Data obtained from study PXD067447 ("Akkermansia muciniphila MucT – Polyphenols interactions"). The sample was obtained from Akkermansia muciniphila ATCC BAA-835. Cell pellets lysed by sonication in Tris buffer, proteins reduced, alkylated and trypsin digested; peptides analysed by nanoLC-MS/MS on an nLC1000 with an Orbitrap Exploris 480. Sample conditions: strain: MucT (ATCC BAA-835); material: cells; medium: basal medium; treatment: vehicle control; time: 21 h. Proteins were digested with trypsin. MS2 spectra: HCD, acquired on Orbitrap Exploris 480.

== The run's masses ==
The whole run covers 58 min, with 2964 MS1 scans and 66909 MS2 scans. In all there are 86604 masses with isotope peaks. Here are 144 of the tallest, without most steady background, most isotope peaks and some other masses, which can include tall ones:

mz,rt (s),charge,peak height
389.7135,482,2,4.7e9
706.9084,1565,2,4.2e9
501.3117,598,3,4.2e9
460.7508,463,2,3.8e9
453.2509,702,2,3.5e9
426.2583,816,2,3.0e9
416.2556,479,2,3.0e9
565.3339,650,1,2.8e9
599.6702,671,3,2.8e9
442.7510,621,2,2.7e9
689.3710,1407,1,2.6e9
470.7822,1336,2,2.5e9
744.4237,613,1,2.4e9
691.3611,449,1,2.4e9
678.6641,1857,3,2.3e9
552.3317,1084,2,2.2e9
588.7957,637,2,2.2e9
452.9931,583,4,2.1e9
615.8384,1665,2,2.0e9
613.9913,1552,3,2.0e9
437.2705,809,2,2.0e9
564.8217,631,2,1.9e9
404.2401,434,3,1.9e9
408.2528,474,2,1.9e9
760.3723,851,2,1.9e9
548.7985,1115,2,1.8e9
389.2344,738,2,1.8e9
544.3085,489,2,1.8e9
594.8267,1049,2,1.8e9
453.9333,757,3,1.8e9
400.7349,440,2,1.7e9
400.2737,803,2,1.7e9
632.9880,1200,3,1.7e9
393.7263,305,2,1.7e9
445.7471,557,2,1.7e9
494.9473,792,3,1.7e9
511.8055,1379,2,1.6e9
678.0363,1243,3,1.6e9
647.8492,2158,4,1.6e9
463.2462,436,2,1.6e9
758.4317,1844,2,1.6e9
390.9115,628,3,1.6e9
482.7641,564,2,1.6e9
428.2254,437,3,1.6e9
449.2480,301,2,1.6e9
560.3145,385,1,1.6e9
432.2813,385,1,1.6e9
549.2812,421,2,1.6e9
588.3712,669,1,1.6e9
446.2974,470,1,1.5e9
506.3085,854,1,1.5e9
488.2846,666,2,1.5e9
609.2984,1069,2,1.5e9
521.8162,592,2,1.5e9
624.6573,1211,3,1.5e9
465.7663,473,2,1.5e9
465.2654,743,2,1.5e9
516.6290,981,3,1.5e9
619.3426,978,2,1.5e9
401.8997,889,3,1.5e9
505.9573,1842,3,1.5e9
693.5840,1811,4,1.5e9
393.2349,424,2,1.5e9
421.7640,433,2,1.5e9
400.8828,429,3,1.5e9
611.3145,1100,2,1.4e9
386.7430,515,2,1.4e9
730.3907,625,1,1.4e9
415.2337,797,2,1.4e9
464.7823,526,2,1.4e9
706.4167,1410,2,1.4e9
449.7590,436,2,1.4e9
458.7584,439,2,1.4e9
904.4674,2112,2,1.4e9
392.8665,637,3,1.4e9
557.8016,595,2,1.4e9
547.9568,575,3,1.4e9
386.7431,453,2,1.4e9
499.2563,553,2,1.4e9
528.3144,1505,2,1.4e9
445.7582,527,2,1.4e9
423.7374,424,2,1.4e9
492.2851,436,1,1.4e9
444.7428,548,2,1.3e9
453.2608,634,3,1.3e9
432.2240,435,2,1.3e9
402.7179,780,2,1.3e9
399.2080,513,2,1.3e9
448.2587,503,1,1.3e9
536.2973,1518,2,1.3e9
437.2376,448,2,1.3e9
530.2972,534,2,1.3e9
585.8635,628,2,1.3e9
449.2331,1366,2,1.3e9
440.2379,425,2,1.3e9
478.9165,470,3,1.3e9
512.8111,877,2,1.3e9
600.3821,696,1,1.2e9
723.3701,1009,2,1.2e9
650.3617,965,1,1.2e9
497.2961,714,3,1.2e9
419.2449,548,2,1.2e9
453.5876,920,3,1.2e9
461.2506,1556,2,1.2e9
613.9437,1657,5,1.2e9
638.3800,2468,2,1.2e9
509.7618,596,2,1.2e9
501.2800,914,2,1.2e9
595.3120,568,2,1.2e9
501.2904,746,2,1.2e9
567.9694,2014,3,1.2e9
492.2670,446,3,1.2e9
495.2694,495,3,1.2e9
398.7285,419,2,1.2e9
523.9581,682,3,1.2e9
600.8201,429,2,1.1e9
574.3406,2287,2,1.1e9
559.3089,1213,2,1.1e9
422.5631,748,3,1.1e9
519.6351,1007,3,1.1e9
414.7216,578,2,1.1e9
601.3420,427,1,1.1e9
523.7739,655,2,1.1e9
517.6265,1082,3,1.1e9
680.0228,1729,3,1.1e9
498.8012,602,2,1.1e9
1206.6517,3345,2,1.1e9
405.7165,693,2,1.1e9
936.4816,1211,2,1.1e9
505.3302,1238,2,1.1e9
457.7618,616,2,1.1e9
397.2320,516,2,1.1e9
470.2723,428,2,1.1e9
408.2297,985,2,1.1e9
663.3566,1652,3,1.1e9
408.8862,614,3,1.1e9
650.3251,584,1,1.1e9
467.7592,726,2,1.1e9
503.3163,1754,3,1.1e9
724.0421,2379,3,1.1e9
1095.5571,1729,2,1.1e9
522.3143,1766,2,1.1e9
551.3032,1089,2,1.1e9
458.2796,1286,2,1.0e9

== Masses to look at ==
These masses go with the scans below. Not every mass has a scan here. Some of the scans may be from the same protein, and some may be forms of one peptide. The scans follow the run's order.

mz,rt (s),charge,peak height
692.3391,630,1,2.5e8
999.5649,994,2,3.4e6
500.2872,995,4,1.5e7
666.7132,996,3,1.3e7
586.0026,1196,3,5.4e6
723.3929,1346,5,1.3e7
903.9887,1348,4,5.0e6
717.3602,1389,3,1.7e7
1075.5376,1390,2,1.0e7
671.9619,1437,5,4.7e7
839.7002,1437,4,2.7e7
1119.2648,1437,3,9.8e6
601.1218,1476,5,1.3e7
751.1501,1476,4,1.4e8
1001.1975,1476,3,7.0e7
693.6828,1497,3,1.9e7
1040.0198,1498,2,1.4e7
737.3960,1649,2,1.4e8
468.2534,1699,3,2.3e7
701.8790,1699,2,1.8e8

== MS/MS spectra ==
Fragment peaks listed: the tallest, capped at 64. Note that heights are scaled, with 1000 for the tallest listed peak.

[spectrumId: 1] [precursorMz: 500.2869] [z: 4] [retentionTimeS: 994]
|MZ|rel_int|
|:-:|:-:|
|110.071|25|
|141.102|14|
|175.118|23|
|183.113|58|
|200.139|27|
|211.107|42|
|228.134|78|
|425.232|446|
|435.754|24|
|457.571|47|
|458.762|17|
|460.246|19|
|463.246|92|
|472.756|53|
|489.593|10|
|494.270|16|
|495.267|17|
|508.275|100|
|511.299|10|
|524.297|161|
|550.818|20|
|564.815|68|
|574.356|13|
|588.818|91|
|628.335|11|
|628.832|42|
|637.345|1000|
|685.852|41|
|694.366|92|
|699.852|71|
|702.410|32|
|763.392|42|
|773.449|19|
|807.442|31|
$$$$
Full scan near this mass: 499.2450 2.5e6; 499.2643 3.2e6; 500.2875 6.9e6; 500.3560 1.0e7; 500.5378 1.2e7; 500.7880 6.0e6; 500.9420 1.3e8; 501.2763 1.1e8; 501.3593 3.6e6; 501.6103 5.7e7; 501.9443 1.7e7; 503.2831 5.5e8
Fragment matches:
574.356  y5
702.410  y7
773.449  y8
435.754  y9++
807.442  b7
472.756  b8++
508.275  b9++
564.815  b10++
110.071  immonium H
Candidate peptides:
1. TREVLAHHAIPAGANLTVK, probability 90%
Protein: DNA-directed RNA polymerase subunit beta' (rpoC, B2UQY1)

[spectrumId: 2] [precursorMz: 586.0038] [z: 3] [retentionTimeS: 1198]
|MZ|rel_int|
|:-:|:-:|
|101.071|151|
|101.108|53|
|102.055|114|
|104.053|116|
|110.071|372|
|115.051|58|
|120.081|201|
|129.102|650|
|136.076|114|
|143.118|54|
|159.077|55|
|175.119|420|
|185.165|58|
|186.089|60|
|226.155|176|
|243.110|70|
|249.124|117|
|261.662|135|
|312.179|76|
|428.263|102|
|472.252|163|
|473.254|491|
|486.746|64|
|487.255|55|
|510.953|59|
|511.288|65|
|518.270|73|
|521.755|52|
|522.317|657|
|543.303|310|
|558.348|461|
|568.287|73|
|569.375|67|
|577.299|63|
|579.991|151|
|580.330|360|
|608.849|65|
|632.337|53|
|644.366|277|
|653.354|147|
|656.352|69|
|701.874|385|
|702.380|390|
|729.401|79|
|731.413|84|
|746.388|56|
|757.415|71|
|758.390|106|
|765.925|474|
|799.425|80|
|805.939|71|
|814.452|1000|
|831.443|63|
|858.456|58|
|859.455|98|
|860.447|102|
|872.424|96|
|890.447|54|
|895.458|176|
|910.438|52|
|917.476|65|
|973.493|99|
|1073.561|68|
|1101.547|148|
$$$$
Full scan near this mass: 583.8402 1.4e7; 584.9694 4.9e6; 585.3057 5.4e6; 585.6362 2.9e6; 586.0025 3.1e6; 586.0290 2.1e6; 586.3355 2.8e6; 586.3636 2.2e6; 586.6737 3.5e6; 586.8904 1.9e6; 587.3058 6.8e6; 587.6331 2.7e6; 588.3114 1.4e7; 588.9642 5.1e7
Fragment matches:
175.119  y1
608.849  y11++
644.366  y12++
701.874  y13++
765.925  y14++
510.953  y14+++
814.452  y15++
543.303  y15+++
226.155  b2
757.415  y14-NH3++
805.939  y15-NH3++
101.108  a1
580.330  precursor-NH3+++
102.055  immonium E
511.288  y14+++ isotope
702.380  y13++ isotope
Candidate peptides:
1. KPKDACTIARVEGIVR, probability 90%
Protein: DNA-directed RNA polymerase subunit beta' (rpoC, B2UQY1)

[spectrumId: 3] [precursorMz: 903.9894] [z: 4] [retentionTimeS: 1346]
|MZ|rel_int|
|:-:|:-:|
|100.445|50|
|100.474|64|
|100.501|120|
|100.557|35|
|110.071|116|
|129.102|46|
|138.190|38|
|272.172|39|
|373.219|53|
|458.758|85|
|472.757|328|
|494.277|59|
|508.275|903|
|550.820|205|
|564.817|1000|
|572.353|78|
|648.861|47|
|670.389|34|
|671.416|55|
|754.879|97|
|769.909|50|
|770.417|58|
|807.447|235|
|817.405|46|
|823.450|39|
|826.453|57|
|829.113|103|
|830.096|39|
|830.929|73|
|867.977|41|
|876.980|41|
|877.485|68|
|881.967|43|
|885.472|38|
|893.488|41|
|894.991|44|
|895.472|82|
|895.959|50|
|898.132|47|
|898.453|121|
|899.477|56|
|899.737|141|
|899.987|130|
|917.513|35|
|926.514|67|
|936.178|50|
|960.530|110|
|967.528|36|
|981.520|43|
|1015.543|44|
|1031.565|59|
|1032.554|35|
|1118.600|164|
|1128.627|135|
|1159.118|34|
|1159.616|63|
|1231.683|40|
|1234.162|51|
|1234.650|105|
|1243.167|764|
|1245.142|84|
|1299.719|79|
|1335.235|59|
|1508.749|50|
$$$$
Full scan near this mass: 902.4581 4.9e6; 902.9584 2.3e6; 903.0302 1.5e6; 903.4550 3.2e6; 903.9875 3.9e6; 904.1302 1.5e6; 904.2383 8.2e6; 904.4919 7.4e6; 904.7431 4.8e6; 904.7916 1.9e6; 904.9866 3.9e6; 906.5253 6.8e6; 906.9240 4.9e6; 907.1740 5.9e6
Against scan 1, the neutral mass is about 1614.81 Da heavier. Shared peaks include that scan's b7, b8++, b9++ and b10++. Moved by the same mass, divided by the ion's charge: scan 1's y9++ to 1243.167 (y25++ here).
Fragment matches:
272.172  y2
373.219  y3
572.353  y5
671.416  y6
960.530  y9
1031.565  y10
1118.600  y11
1231.683  y12
981.520  y19++
1159.118  y23++
1243.167  y25++
829.113  y25+++
670.389  b6
807.447  b7
472.757  b8++
1015.543  b9
508.275  b9++
1128.627  b10
564.817  b10++
648.861  b12++
769.909  b15++
826.453  b16++
876.980  b17++
926.514  b18++
1234.162  y25-H2O++
1234.650  y25-NH3++
867.977  b17-H2O++
917.513  b18-H2O++
899.477  precursor-H2O++++
899.737  precursor-NH3++++
110.071  immonium H
770.417  b15++ isotope
877.485  b17++ isotope
899.987  precursor-NH3++++ isotope
1159.616  y23++ isotope
Candidate peptides:
1. TREVLAHHAIPAGANLTVKDGETISAGTMVAKTPR, probability 99%
Protein: DNA-directed RNA polymerase subunit beta' (rpoC, B2UQY1)

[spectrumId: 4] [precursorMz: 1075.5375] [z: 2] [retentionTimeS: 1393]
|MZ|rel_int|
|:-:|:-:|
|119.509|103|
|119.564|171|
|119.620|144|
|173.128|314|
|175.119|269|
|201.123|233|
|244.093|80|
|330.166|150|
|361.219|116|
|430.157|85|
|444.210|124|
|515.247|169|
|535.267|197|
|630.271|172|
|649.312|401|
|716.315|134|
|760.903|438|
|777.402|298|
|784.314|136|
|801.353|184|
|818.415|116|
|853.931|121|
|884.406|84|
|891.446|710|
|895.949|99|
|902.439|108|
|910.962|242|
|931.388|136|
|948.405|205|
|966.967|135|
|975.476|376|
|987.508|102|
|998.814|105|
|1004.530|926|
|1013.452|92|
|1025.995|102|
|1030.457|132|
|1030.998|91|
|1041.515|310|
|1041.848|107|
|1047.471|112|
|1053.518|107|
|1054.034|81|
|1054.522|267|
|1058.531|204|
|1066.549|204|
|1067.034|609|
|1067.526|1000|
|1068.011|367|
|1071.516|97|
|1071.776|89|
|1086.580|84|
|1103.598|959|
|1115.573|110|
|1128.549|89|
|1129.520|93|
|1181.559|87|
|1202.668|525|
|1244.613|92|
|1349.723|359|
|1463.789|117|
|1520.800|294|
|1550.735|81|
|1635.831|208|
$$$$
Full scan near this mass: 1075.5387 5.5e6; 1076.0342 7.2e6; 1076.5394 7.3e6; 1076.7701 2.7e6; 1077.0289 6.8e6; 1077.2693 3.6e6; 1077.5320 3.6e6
Fragment matches:
175.119  y1
361.219  y3
535.267  y4
649.312  y5
777.402  y6
891.446  y7
1004.530  y8
1103.598  y9
1202.668  y10
1349.723  y11
1463.789  y12
1520.800  y13
760.903  y13++
1635.831  y14
818.415  y14++
853.931  y15++
910.962  y16++
975.476  y17++
201.123  b2
330.166  b3
444.210  b4
515.247  b5
630.271  b6
948.405  b9
1047.471  b10
987.508  y8-NH3
1086.580  y9-NH3
902.439  y16-NH3++
966.967  y17-NH3++
784.314  b8-NH3
931.388  b9-NH3
1030.457  b10-NH3
1129.520  b11-NH3
173.128  a2
1067.034  precursor-NH3++
244.093  EN internal
430.157  ENAD internal
1067.526  precursor-NH3++ isotope
Candidate peptides:
1. TVENADGNFVVLNKNC[Propionamide]SVR, probability 90%
Protein: DNA-directed RNA polymerase subunit beta' (rpoC, B2UQY1)

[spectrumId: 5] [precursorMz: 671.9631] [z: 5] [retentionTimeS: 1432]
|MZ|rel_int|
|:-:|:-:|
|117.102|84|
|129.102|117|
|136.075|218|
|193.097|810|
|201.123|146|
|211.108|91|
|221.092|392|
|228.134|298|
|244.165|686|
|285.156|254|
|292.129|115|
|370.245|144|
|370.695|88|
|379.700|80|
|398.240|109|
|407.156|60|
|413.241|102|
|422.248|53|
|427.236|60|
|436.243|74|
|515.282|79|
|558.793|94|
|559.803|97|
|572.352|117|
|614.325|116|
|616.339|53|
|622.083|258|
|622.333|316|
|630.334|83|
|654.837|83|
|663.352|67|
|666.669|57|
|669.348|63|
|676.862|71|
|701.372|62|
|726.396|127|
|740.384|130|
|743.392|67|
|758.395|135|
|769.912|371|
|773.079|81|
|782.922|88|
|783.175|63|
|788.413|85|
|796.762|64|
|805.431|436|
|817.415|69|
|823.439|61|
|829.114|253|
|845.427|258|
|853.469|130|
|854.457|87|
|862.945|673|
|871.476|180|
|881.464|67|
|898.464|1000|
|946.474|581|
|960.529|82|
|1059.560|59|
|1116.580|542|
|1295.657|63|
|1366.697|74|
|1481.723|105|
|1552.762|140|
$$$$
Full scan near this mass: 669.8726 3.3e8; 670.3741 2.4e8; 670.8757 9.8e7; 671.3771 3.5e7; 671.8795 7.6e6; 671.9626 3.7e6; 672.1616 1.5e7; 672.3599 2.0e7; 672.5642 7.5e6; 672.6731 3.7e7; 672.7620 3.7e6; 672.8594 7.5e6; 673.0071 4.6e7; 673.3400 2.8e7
Relative to scan 3, this peptide measures about 257.15 Da lighter. Shared peaks include that scan's y5, y9 and y25+++. Moved by the same mass, divided by the ion's charge: scan 3's b6 to 413.241 (b4 here), b9 to 758.395 (b7 here), b9++ to 379.700 (b7++ here), b10 to 871.476 (b8 here), b10++ to 436.243 (b8++ here).
Fragment matches:
572.352  y5
960.529  y9
559.803  y11++
817.415  y16++
881.464  y17++
773.079  y23+++
796.762  y24+++
829.114  y25+++
413.241  b4
758.395  b7
379.700  b7++
871.476  b8
436.243  b8++
211.108  b2-H2O
669.348  b6-H2O
740.384  b7-H2O
370.695  b7-H2O++
853.469  b8-H2O
427.236  b8-H2O++
201.123  a2
Candidate peptides:
1. EVLAHHAIPAGANLTVKDGETISAGTMVAKTPR, probability 90%
Protein: DNA-directed RNA polymerase subunit beta' (rpoC, B2UQY1)
Further peaks fit a co-eluting peptide: GYADASVRPDIQEVGVDPK/3 at m/z 672.68, with b2 221.092, y2 244.165, b3 292.129, b4 407.156, y5 515.282, y7 743.392

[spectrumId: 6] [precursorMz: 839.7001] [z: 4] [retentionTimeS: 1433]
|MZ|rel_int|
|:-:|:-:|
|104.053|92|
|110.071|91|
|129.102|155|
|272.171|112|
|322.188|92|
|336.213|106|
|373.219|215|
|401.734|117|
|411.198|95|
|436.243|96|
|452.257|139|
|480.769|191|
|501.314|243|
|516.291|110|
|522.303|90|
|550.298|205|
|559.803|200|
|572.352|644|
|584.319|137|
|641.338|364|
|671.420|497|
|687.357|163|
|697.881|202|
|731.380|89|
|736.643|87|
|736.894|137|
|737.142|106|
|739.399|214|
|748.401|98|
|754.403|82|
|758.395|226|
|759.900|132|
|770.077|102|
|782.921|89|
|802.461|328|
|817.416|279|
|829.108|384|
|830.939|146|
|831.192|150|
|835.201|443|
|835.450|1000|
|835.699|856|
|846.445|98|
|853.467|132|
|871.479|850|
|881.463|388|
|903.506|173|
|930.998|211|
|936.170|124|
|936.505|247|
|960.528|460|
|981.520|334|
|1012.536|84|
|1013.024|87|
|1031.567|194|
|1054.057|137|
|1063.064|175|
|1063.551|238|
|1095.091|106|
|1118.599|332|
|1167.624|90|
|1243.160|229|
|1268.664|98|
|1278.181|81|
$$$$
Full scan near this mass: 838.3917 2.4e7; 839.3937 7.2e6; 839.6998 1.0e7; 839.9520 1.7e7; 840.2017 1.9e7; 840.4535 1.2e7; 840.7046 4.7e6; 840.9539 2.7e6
The same neutral mass as scan 5, in a different charge state and at about the same time. Shared peaks include scan 5's b8, b8++, y5, y9, y11++, y16++, y17++ and y25+++.
Fragment matches:
272.171  y2
373.219  y3
501.314  y4
572.352  y5
671.420  y6
336.213  y6++
802.461  y7
401.734  y7++
903.506  y8
452.257  y8++
960.528  y9
480.769  y9++
1031.567  y10
516.291  y10++
1118.599  y11
559.803  y11++
759.900  y15++
817.416  y16++
881.463  y17++
930.998  y18++
981.520  y19++
1095.091  y21++
1243.160  y25++
829.108  y25+++
936.170  y28+++
754.403  y30++++
550.298  b5
687.357  b6
758.395  b7
871.479  b8
436.243  b8++
1167.624  b12
584.319  b12++
641.338  b13++
697.881  b14++
748.401  b15++
1012.536  b20++
1063.064  b21++
853.467  b8-H2O
739.399  b15-H2O++
1054.057  b21-H2O++
1268.664  b26-H2O++
522.303  a5
835.201  precursor-H2O++++
835.450  precursor-NH3++++
322.188  LAH internal
411.198  PAGAN internal
104.053  immonium M
110.071  immonium H
835.699  precursor-NH3++++ isotope
936.505  y28+++ isotope
Candidate peptides:
1. EVLAHHAIPAGANLTVKDGETISAGTMVAKTPR, probability 99%
Protein: DNA-directed RNA polymerase subunit beta' (rpoC, B2UQY1)

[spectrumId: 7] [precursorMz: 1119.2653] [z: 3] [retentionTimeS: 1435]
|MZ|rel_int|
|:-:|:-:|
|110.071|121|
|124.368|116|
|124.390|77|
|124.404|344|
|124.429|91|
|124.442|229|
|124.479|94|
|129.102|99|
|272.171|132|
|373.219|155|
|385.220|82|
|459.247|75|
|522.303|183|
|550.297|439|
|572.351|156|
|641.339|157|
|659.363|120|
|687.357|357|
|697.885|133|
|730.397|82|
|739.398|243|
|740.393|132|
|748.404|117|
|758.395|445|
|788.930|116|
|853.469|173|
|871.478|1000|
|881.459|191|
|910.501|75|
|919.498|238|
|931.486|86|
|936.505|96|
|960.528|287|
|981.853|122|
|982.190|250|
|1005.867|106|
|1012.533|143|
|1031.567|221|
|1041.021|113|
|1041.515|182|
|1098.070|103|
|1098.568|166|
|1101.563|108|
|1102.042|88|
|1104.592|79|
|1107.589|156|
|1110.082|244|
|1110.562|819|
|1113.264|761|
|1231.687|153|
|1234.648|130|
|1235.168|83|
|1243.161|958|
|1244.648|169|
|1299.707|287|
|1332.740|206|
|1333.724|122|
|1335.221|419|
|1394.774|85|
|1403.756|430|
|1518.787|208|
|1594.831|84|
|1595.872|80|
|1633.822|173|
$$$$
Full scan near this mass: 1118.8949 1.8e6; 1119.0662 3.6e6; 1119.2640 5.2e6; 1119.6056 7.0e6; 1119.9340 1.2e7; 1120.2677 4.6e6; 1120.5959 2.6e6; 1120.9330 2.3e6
The same neutral mass as scan 6, in a different charge state and at about the same time. The peaks in common include scan 6's b20++, y2, y3, y5, y9, y10, y17++ and y25++.
Fragment matches:
272.171  y2
373.219  y3
572.351  y5
960.528  y9
1031.567  y10
1231.687  y12
1332.740  y13
1518.787  y15
1633.822  y16
881.459  y17++
1243.161  y25++
1299.707  y26++
1335.221  y27++
1403.756  y28++
550.297  b5
687.357  b6
758.395  b7
871.478  b8
641.339  b13++
697.885  b14++
748.404  b15++
919.498  b18++
1012.533  b20++
1101.563  y11-NH3
1234.648  y25-NH3++
740.393  b7-H2O
853.469  b8-H2O
739.398  b15-H2O++
788.930  b16-H2O++
910.501  b18-H2O++
522.303  a5
659.363  a6
730.397  a7
1113.264  precursor-H2O+++
459.247  LAHH internal
110.071  immonium H
Candidate peptides:
1. EVLAHHAIPAGANLTVKDGETISAGTMVAKTPR, probability 99%
Protein: DNA-directed RNA polymerase subunit beta' (rpoC, B2UQY1)

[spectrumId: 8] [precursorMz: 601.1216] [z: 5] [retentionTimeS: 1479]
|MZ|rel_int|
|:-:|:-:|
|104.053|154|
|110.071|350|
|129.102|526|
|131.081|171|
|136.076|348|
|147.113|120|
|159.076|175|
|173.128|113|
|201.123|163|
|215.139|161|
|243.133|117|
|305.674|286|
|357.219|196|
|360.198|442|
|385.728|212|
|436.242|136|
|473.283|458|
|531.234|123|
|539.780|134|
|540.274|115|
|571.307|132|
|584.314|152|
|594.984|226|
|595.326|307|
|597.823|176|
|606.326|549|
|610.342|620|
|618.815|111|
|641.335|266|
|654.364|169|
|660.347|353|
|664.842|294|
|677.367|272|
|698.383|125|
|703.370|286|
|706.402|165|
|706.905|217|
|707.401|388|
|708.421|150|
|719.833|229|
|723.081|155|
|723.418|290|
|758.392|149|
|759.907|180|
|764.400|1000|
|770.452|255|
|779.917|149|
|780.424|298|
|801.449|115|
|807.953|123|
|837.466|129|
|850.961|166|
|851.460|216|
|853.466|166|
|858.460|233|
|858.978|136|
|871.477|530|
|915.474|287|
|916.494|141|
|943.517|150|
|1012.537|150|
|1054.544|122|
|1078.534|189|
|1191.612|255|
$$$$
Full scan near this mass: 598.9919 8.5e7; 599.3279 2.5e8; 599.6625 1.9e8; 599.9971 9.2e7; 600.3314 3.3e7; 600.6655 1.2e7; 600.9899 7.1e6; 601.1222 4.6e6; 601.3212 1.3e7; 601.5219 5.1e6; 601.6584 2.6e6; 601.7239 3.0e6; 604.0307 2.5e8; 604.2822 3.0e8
Compared with scan 6, the neutral mass is about 354.20 Da lighter. Recurring here: that scan's b7, b8, b8++, b12++, b13++ and b20++. Moved by the same mass: scan 6's y4 to 147.113 (y1 here), y9 to 606.326 (y6 here), y10 to 677.367 (y7 here), y11 to 764.400 (y8 here).
Fragment matches:
147.113  y1
606.326  y6
677.367  y7
764.400  y8
758.392  b7
871.477  b8
436.242  b8++
584.314  b12++
641.335  b13++
1012.537  b20++
129.102  y1-H2O
660.347  y7-NH3
853.466  b8-H2O
1054.544  b21-NH3++
201.123  a2
104.053  immonium M
110.071  immonium H
Candidate peptides:
1. EVLAHHAIPAGANLTVKDGETISAGTMVAK, probability 90%
Protein: DNA-directed RNA polymerase subunit beta' (rpoC, B2UQY1)

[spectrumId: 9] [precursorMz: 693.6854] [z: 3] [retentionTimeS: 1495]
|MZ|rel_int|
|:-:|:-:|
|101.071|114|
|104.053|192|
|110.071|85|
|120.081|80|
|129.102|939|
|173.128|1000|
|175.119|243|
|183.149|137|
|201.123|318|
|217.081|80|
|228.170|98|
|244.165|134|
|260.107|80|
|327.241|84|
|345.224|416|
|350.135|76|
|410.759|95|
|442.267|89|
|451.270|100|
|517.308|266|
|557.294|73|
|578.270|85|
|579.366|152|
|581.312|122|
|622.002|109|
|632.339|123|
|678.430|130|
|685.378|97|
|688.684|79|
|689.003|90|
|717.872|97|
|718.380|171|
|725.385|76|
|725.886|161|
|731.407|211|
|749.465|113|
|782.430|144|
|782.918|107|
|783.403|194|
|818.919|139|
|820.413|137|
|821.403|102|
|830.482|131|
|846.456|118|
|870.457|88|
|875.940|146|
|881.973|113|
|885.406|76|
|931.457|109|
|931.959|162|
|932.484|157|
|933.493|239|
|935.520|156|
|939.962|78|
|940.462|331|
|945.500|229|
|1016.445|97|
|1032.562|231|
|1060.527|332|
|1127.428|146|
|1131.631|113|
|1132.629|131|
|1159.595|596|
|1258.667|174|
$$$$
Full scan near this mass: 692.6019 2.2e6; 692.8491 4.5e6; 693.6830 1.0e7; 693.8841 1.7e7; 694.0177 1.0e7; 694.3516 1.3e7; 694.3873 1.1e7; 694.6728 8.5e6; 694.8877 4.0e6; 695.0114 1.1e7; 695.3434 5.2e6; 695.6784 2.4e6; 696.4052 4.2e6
Relative to scan 4, this peptide measures about 71.03 Da lighter. Shared peaks include scan 4's b2 and y1. Moved by the same mass, divided by the ion's charge: scan 4's y7 to 820.413, y8 to 933.493, y9 to 1032.562, y10 to 1131.631, y13++ to 725.385.
Fragment matches:
175.119  y1
578.270  y5
820.413  y7
933.493  y8
1032.562  y9
1131.631  y10
725.385  y13++
939.962  y17++
201.123  b2
173.128  a2
120.081  immonium F
1132.629  y10 isotope
Candidate peptides:
1. TVENADGNFVVLNKNCSVR, probability 90%
Protein: DNA-directed RNA polymerase subunit beta' (rpoC, B2UQY1)
Further peaks fit a co-eluting peptide: KVVDDVVDGLTAR/2 at m/z 693.88, with b2 228.170, b3 327.241, b4 442.267, y5 517.308, b5 557.294, y6 632.339, y7 731.407, b8 870.457, y9 945.500, y10 1060.527, y11 1159.595, y12 1258.667

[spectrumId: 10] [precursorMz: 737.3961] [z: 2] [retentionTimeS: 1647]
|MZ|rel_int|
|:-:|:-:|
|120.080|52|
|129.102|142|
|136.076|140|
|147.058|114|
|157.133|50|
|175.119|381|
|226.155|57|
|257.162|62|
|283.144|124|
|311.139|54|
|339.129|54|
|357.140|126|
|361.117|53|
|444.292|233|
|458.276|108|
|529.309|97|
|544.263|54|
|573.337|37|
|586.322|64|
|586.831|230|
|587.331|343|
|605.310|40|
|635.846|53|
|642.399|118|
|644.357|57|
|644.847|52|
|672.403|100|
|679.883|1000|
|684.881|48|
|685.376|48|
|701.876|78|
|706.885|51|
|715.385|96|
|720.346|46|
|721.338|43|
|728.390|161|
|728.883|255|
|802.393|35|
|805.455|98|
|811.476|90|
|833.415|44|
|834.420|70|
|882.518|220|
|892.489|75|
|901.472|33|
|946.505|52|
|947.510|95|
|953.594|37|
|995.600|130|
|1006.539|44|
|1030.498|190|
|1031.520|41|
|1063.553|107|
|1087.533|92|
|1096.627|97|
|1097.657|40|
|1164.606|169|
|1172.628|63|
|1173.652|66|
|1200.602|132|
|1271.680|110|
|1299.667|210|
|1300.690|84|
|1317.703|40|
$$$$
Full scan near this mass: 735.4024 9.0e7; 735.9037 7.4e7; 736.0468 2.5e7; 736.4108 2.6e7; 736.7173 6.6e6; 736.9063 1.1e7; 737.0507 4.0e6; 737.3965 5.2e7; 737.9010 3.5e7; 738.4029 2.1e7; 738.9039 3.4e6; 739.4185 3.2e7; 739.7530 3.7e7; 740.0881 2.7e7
Fragment matches:
175.119  y1
444.292  y4
573.337  y5
672.403  y6
644.357  y11++
679.883  y12++
361.117  b3
802.393  b7
1030.498  b9
544.263  b10++
1200.602  b11
1299.667  b12
257.162  y2-NH3
811.476  y7-NH3
882.518  y8-NH3
995.600  y9-NH3
635.846  y11-NH3++
1271.680  a12
728.390  precursor-H2O++
728.883  precursor-NH3++
Candidate peptides:
1. DAC[Propionamide]TIARVEGIVR, probability 90%
Protein: DNA-directed RNA polymerase subunit beta' (rpoC, B2UQY1)

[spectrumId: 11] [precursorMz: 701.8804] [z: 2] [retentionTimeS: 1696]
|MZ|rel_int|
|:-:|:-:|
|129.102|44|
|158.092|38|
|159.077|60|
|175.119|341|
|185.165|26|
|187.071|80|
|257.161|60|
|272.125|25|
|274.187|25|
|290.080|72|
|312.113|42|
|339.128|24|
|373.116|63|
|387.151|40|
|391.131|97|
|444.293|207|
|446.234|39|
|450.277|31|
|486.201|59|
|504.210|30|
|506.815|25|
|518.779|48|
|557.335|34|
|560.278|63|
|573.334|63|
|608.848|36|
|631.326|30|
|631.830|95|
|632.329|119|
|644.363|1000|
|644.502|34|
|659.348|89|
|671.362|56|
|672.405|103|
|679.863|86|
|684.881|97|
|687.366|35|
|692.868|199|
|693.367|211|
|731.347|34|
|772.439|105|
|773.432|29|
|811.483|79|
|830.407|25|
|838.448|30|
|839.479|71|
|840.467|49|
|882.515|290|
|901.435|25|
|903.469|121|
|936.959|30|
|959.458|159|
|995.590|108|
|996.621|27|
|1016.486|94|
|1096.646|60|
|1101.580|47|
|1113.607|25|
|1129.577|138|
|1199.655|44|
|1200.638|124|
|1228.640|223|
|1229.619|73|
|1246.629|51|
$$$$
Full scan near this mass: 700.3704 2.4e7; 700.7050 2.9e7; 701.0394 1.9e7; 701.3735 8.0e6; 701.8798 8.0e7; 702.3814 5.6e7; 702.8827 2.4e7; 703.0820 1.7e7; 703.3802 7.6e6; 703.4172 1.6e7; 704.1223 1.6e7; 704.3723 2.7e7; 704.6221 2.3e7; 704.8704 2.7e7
Relative to scan 10, the neutral mass is about 71.03 Da lighter. Recurring here: scan 10's y1, y4, y5 and y6. Shifted by that mass: that scan's b3 to 290.080, b7 to 731.347, b9 to 959.458, b11 to 1129.577, b12 to 1228.640.
Fragment matches:
175.119  y1
274.187  y2
444.293  y4
573.334  y5
672.405  y6
450.277  y8++
506.815  y9++
557.335  y10++
608.848  y11++
644.363  y12++
187.071  b2
290.080  b3
391.131  b4
504.210  b5
731.347  b7
830.407  b8
959.458  b9
1016.486  b10
1129.577  b11
1228.640  b12
158.092  y1-NH3
257.161  y2-NH3
811.483  y7-NH3
882.515  y8-NH3
995.590  y9-NH3
1096.646  y10-NH3
1199.655  y11-NH3
373.116  b4-H2O
486.201  b5-H2O
159.077  a2
1200.638  a12
692.868  precursor-H2O++
693.367  precursor-NH3++
Candidate peptides:
1. DACTIARVEGIVR, probability 99%
Protein: DNA-directed RNA polymerase subunit beta' (rpoC, B2UQY1)

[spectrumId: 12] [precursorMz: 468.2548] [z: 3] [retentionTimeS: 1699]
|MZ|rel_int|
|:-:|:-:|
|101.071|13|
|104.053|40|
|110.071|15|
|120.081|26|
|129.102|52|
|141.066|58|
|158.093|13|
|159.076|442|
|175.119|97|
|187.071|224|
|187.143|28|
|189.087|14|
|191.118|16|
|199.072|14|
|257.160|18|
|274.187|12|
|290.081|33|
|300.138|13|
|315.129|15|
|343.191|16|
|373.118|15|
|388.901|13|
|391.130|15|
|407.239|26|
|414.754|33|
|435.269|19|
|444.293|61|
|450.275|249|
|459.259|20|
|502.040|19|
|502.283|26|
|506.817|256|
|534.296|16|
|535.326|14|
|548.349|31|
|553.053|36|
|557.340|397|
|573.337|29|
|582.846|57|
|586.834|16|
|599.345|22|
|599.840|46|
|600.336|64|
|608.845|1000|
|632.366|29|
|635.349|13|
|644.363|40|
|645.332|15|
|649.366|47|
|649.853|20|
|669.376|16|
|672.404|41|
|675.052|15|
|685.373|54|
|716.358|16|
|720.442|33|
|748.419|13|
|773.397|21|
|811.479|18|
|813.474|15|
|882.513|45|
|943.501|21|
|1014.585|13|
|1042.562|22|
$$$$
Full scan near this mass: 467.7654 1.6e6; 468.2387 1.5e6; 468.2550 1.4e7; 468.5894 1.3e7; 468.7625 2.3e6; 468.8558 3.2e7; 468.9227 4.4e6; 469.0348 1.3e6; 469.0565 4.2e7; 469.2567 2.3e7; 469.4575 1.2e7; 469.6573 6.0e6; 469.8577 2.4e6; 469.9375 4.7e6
The same neutral mass as scan 11, in a different charge state and at about the same time. Recurring here: that scan's y4, y5, y6, y8++, y9++, y10++, y11++ and y12++.
Fragment matches:
175.119  y1
274.187  y2
444.293  y4
573.337  y5
672.404  y6
414.754  y7++
450.275  y8++
506.817  y9++
557.340  y10++
608.845  y11++
644.363  y12++
187.071  b2
290.081  b3
391.130  b4
158.093  y1-NH3
257.160  y2-NH3
811.479  y7-NH3
882.513  y8-NH3
599.840  y11-H2O++
600.336  y11-NH3++
373.118  b4-H2O
159.076  a2
Candidate peptides:
1. DACTIARVEGIVR, probability 99%
Protein: DNA-directed RNA polymerase subunit beta' (rpoC, B2UQY1)

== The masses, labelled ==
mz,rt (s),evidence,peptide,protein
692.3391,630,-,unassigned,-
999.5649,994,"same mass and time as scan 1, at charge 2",TREVLAHHAIPAGANLTVK,rpoC
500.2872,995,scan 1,TREVLAHHAIPAGANLTVK,rpoC
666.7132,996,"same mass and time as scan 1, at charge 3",TREVLAHHAIPAGANLTVK,rpoC
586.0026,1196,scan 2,KPKDACTIARVEGIVR,rpoC
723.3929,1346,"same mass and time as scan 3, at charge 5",TREVLAHHAIPAGANLTVKDGETISAGTMVAKTPR,rpoC
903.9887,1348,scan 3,TREVLAHHAIPAGANLTVKDGETISAGTMVAKTPR,rpoC
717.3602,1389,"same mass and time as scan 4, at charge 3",TVENADGNFVVLNKNC[Propionamide]SVR,rpoC
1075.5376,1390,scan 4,TVENADGNFVVLNKNC[Propionamide]SVR,rpoC
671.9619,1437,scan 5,EVLAHHAIPAGANLTVKDGETISAGTMVAKTPR,rpoC
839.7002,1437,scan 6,EVLAHHAIPAGANLTVKDGETISAGTMVAKTPR,rpoC
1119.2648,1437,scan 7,EVLAHHAIPAGANLTVKDGETISAGTMVAKTPR,rpoC
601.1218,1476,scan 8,EVLAHHAIPAGANLTVKDGETISAGTMVAK,rpoC
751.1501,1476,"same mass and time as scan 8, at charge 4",EVLAHHAIPAGANLTVKDGETISAGTMVAK,rpoC
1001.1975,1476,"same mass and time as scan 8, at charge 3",EVLAHHAIPAGANLTVKDGETISAGTMVAK,rpoC
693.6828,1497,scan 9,TVENADGNFVVLNKNCSVR,rpoC
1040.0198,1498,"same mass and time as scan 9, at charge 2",TVENADGNFVVLNKNCSVR,rpoC
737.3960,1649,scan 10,DAC[Propionamide]TIARVEGIVR,rpoC
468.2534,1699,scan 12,DACTIARVEGIVR,rpoC
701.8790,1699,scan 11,DACTIARVEGIVR,rpoC

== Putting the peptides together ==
- Scans 1, 2, 3, 4, 5, 6, 7, 8, 9, 10, 11 and 12: 7 peptides of DNA-directed RNA polymerase subunit beta' (rpoC, B2UQY1). These scans cover residues 968-986, 1082-1116 and 1139-1154 of its 1398 residues.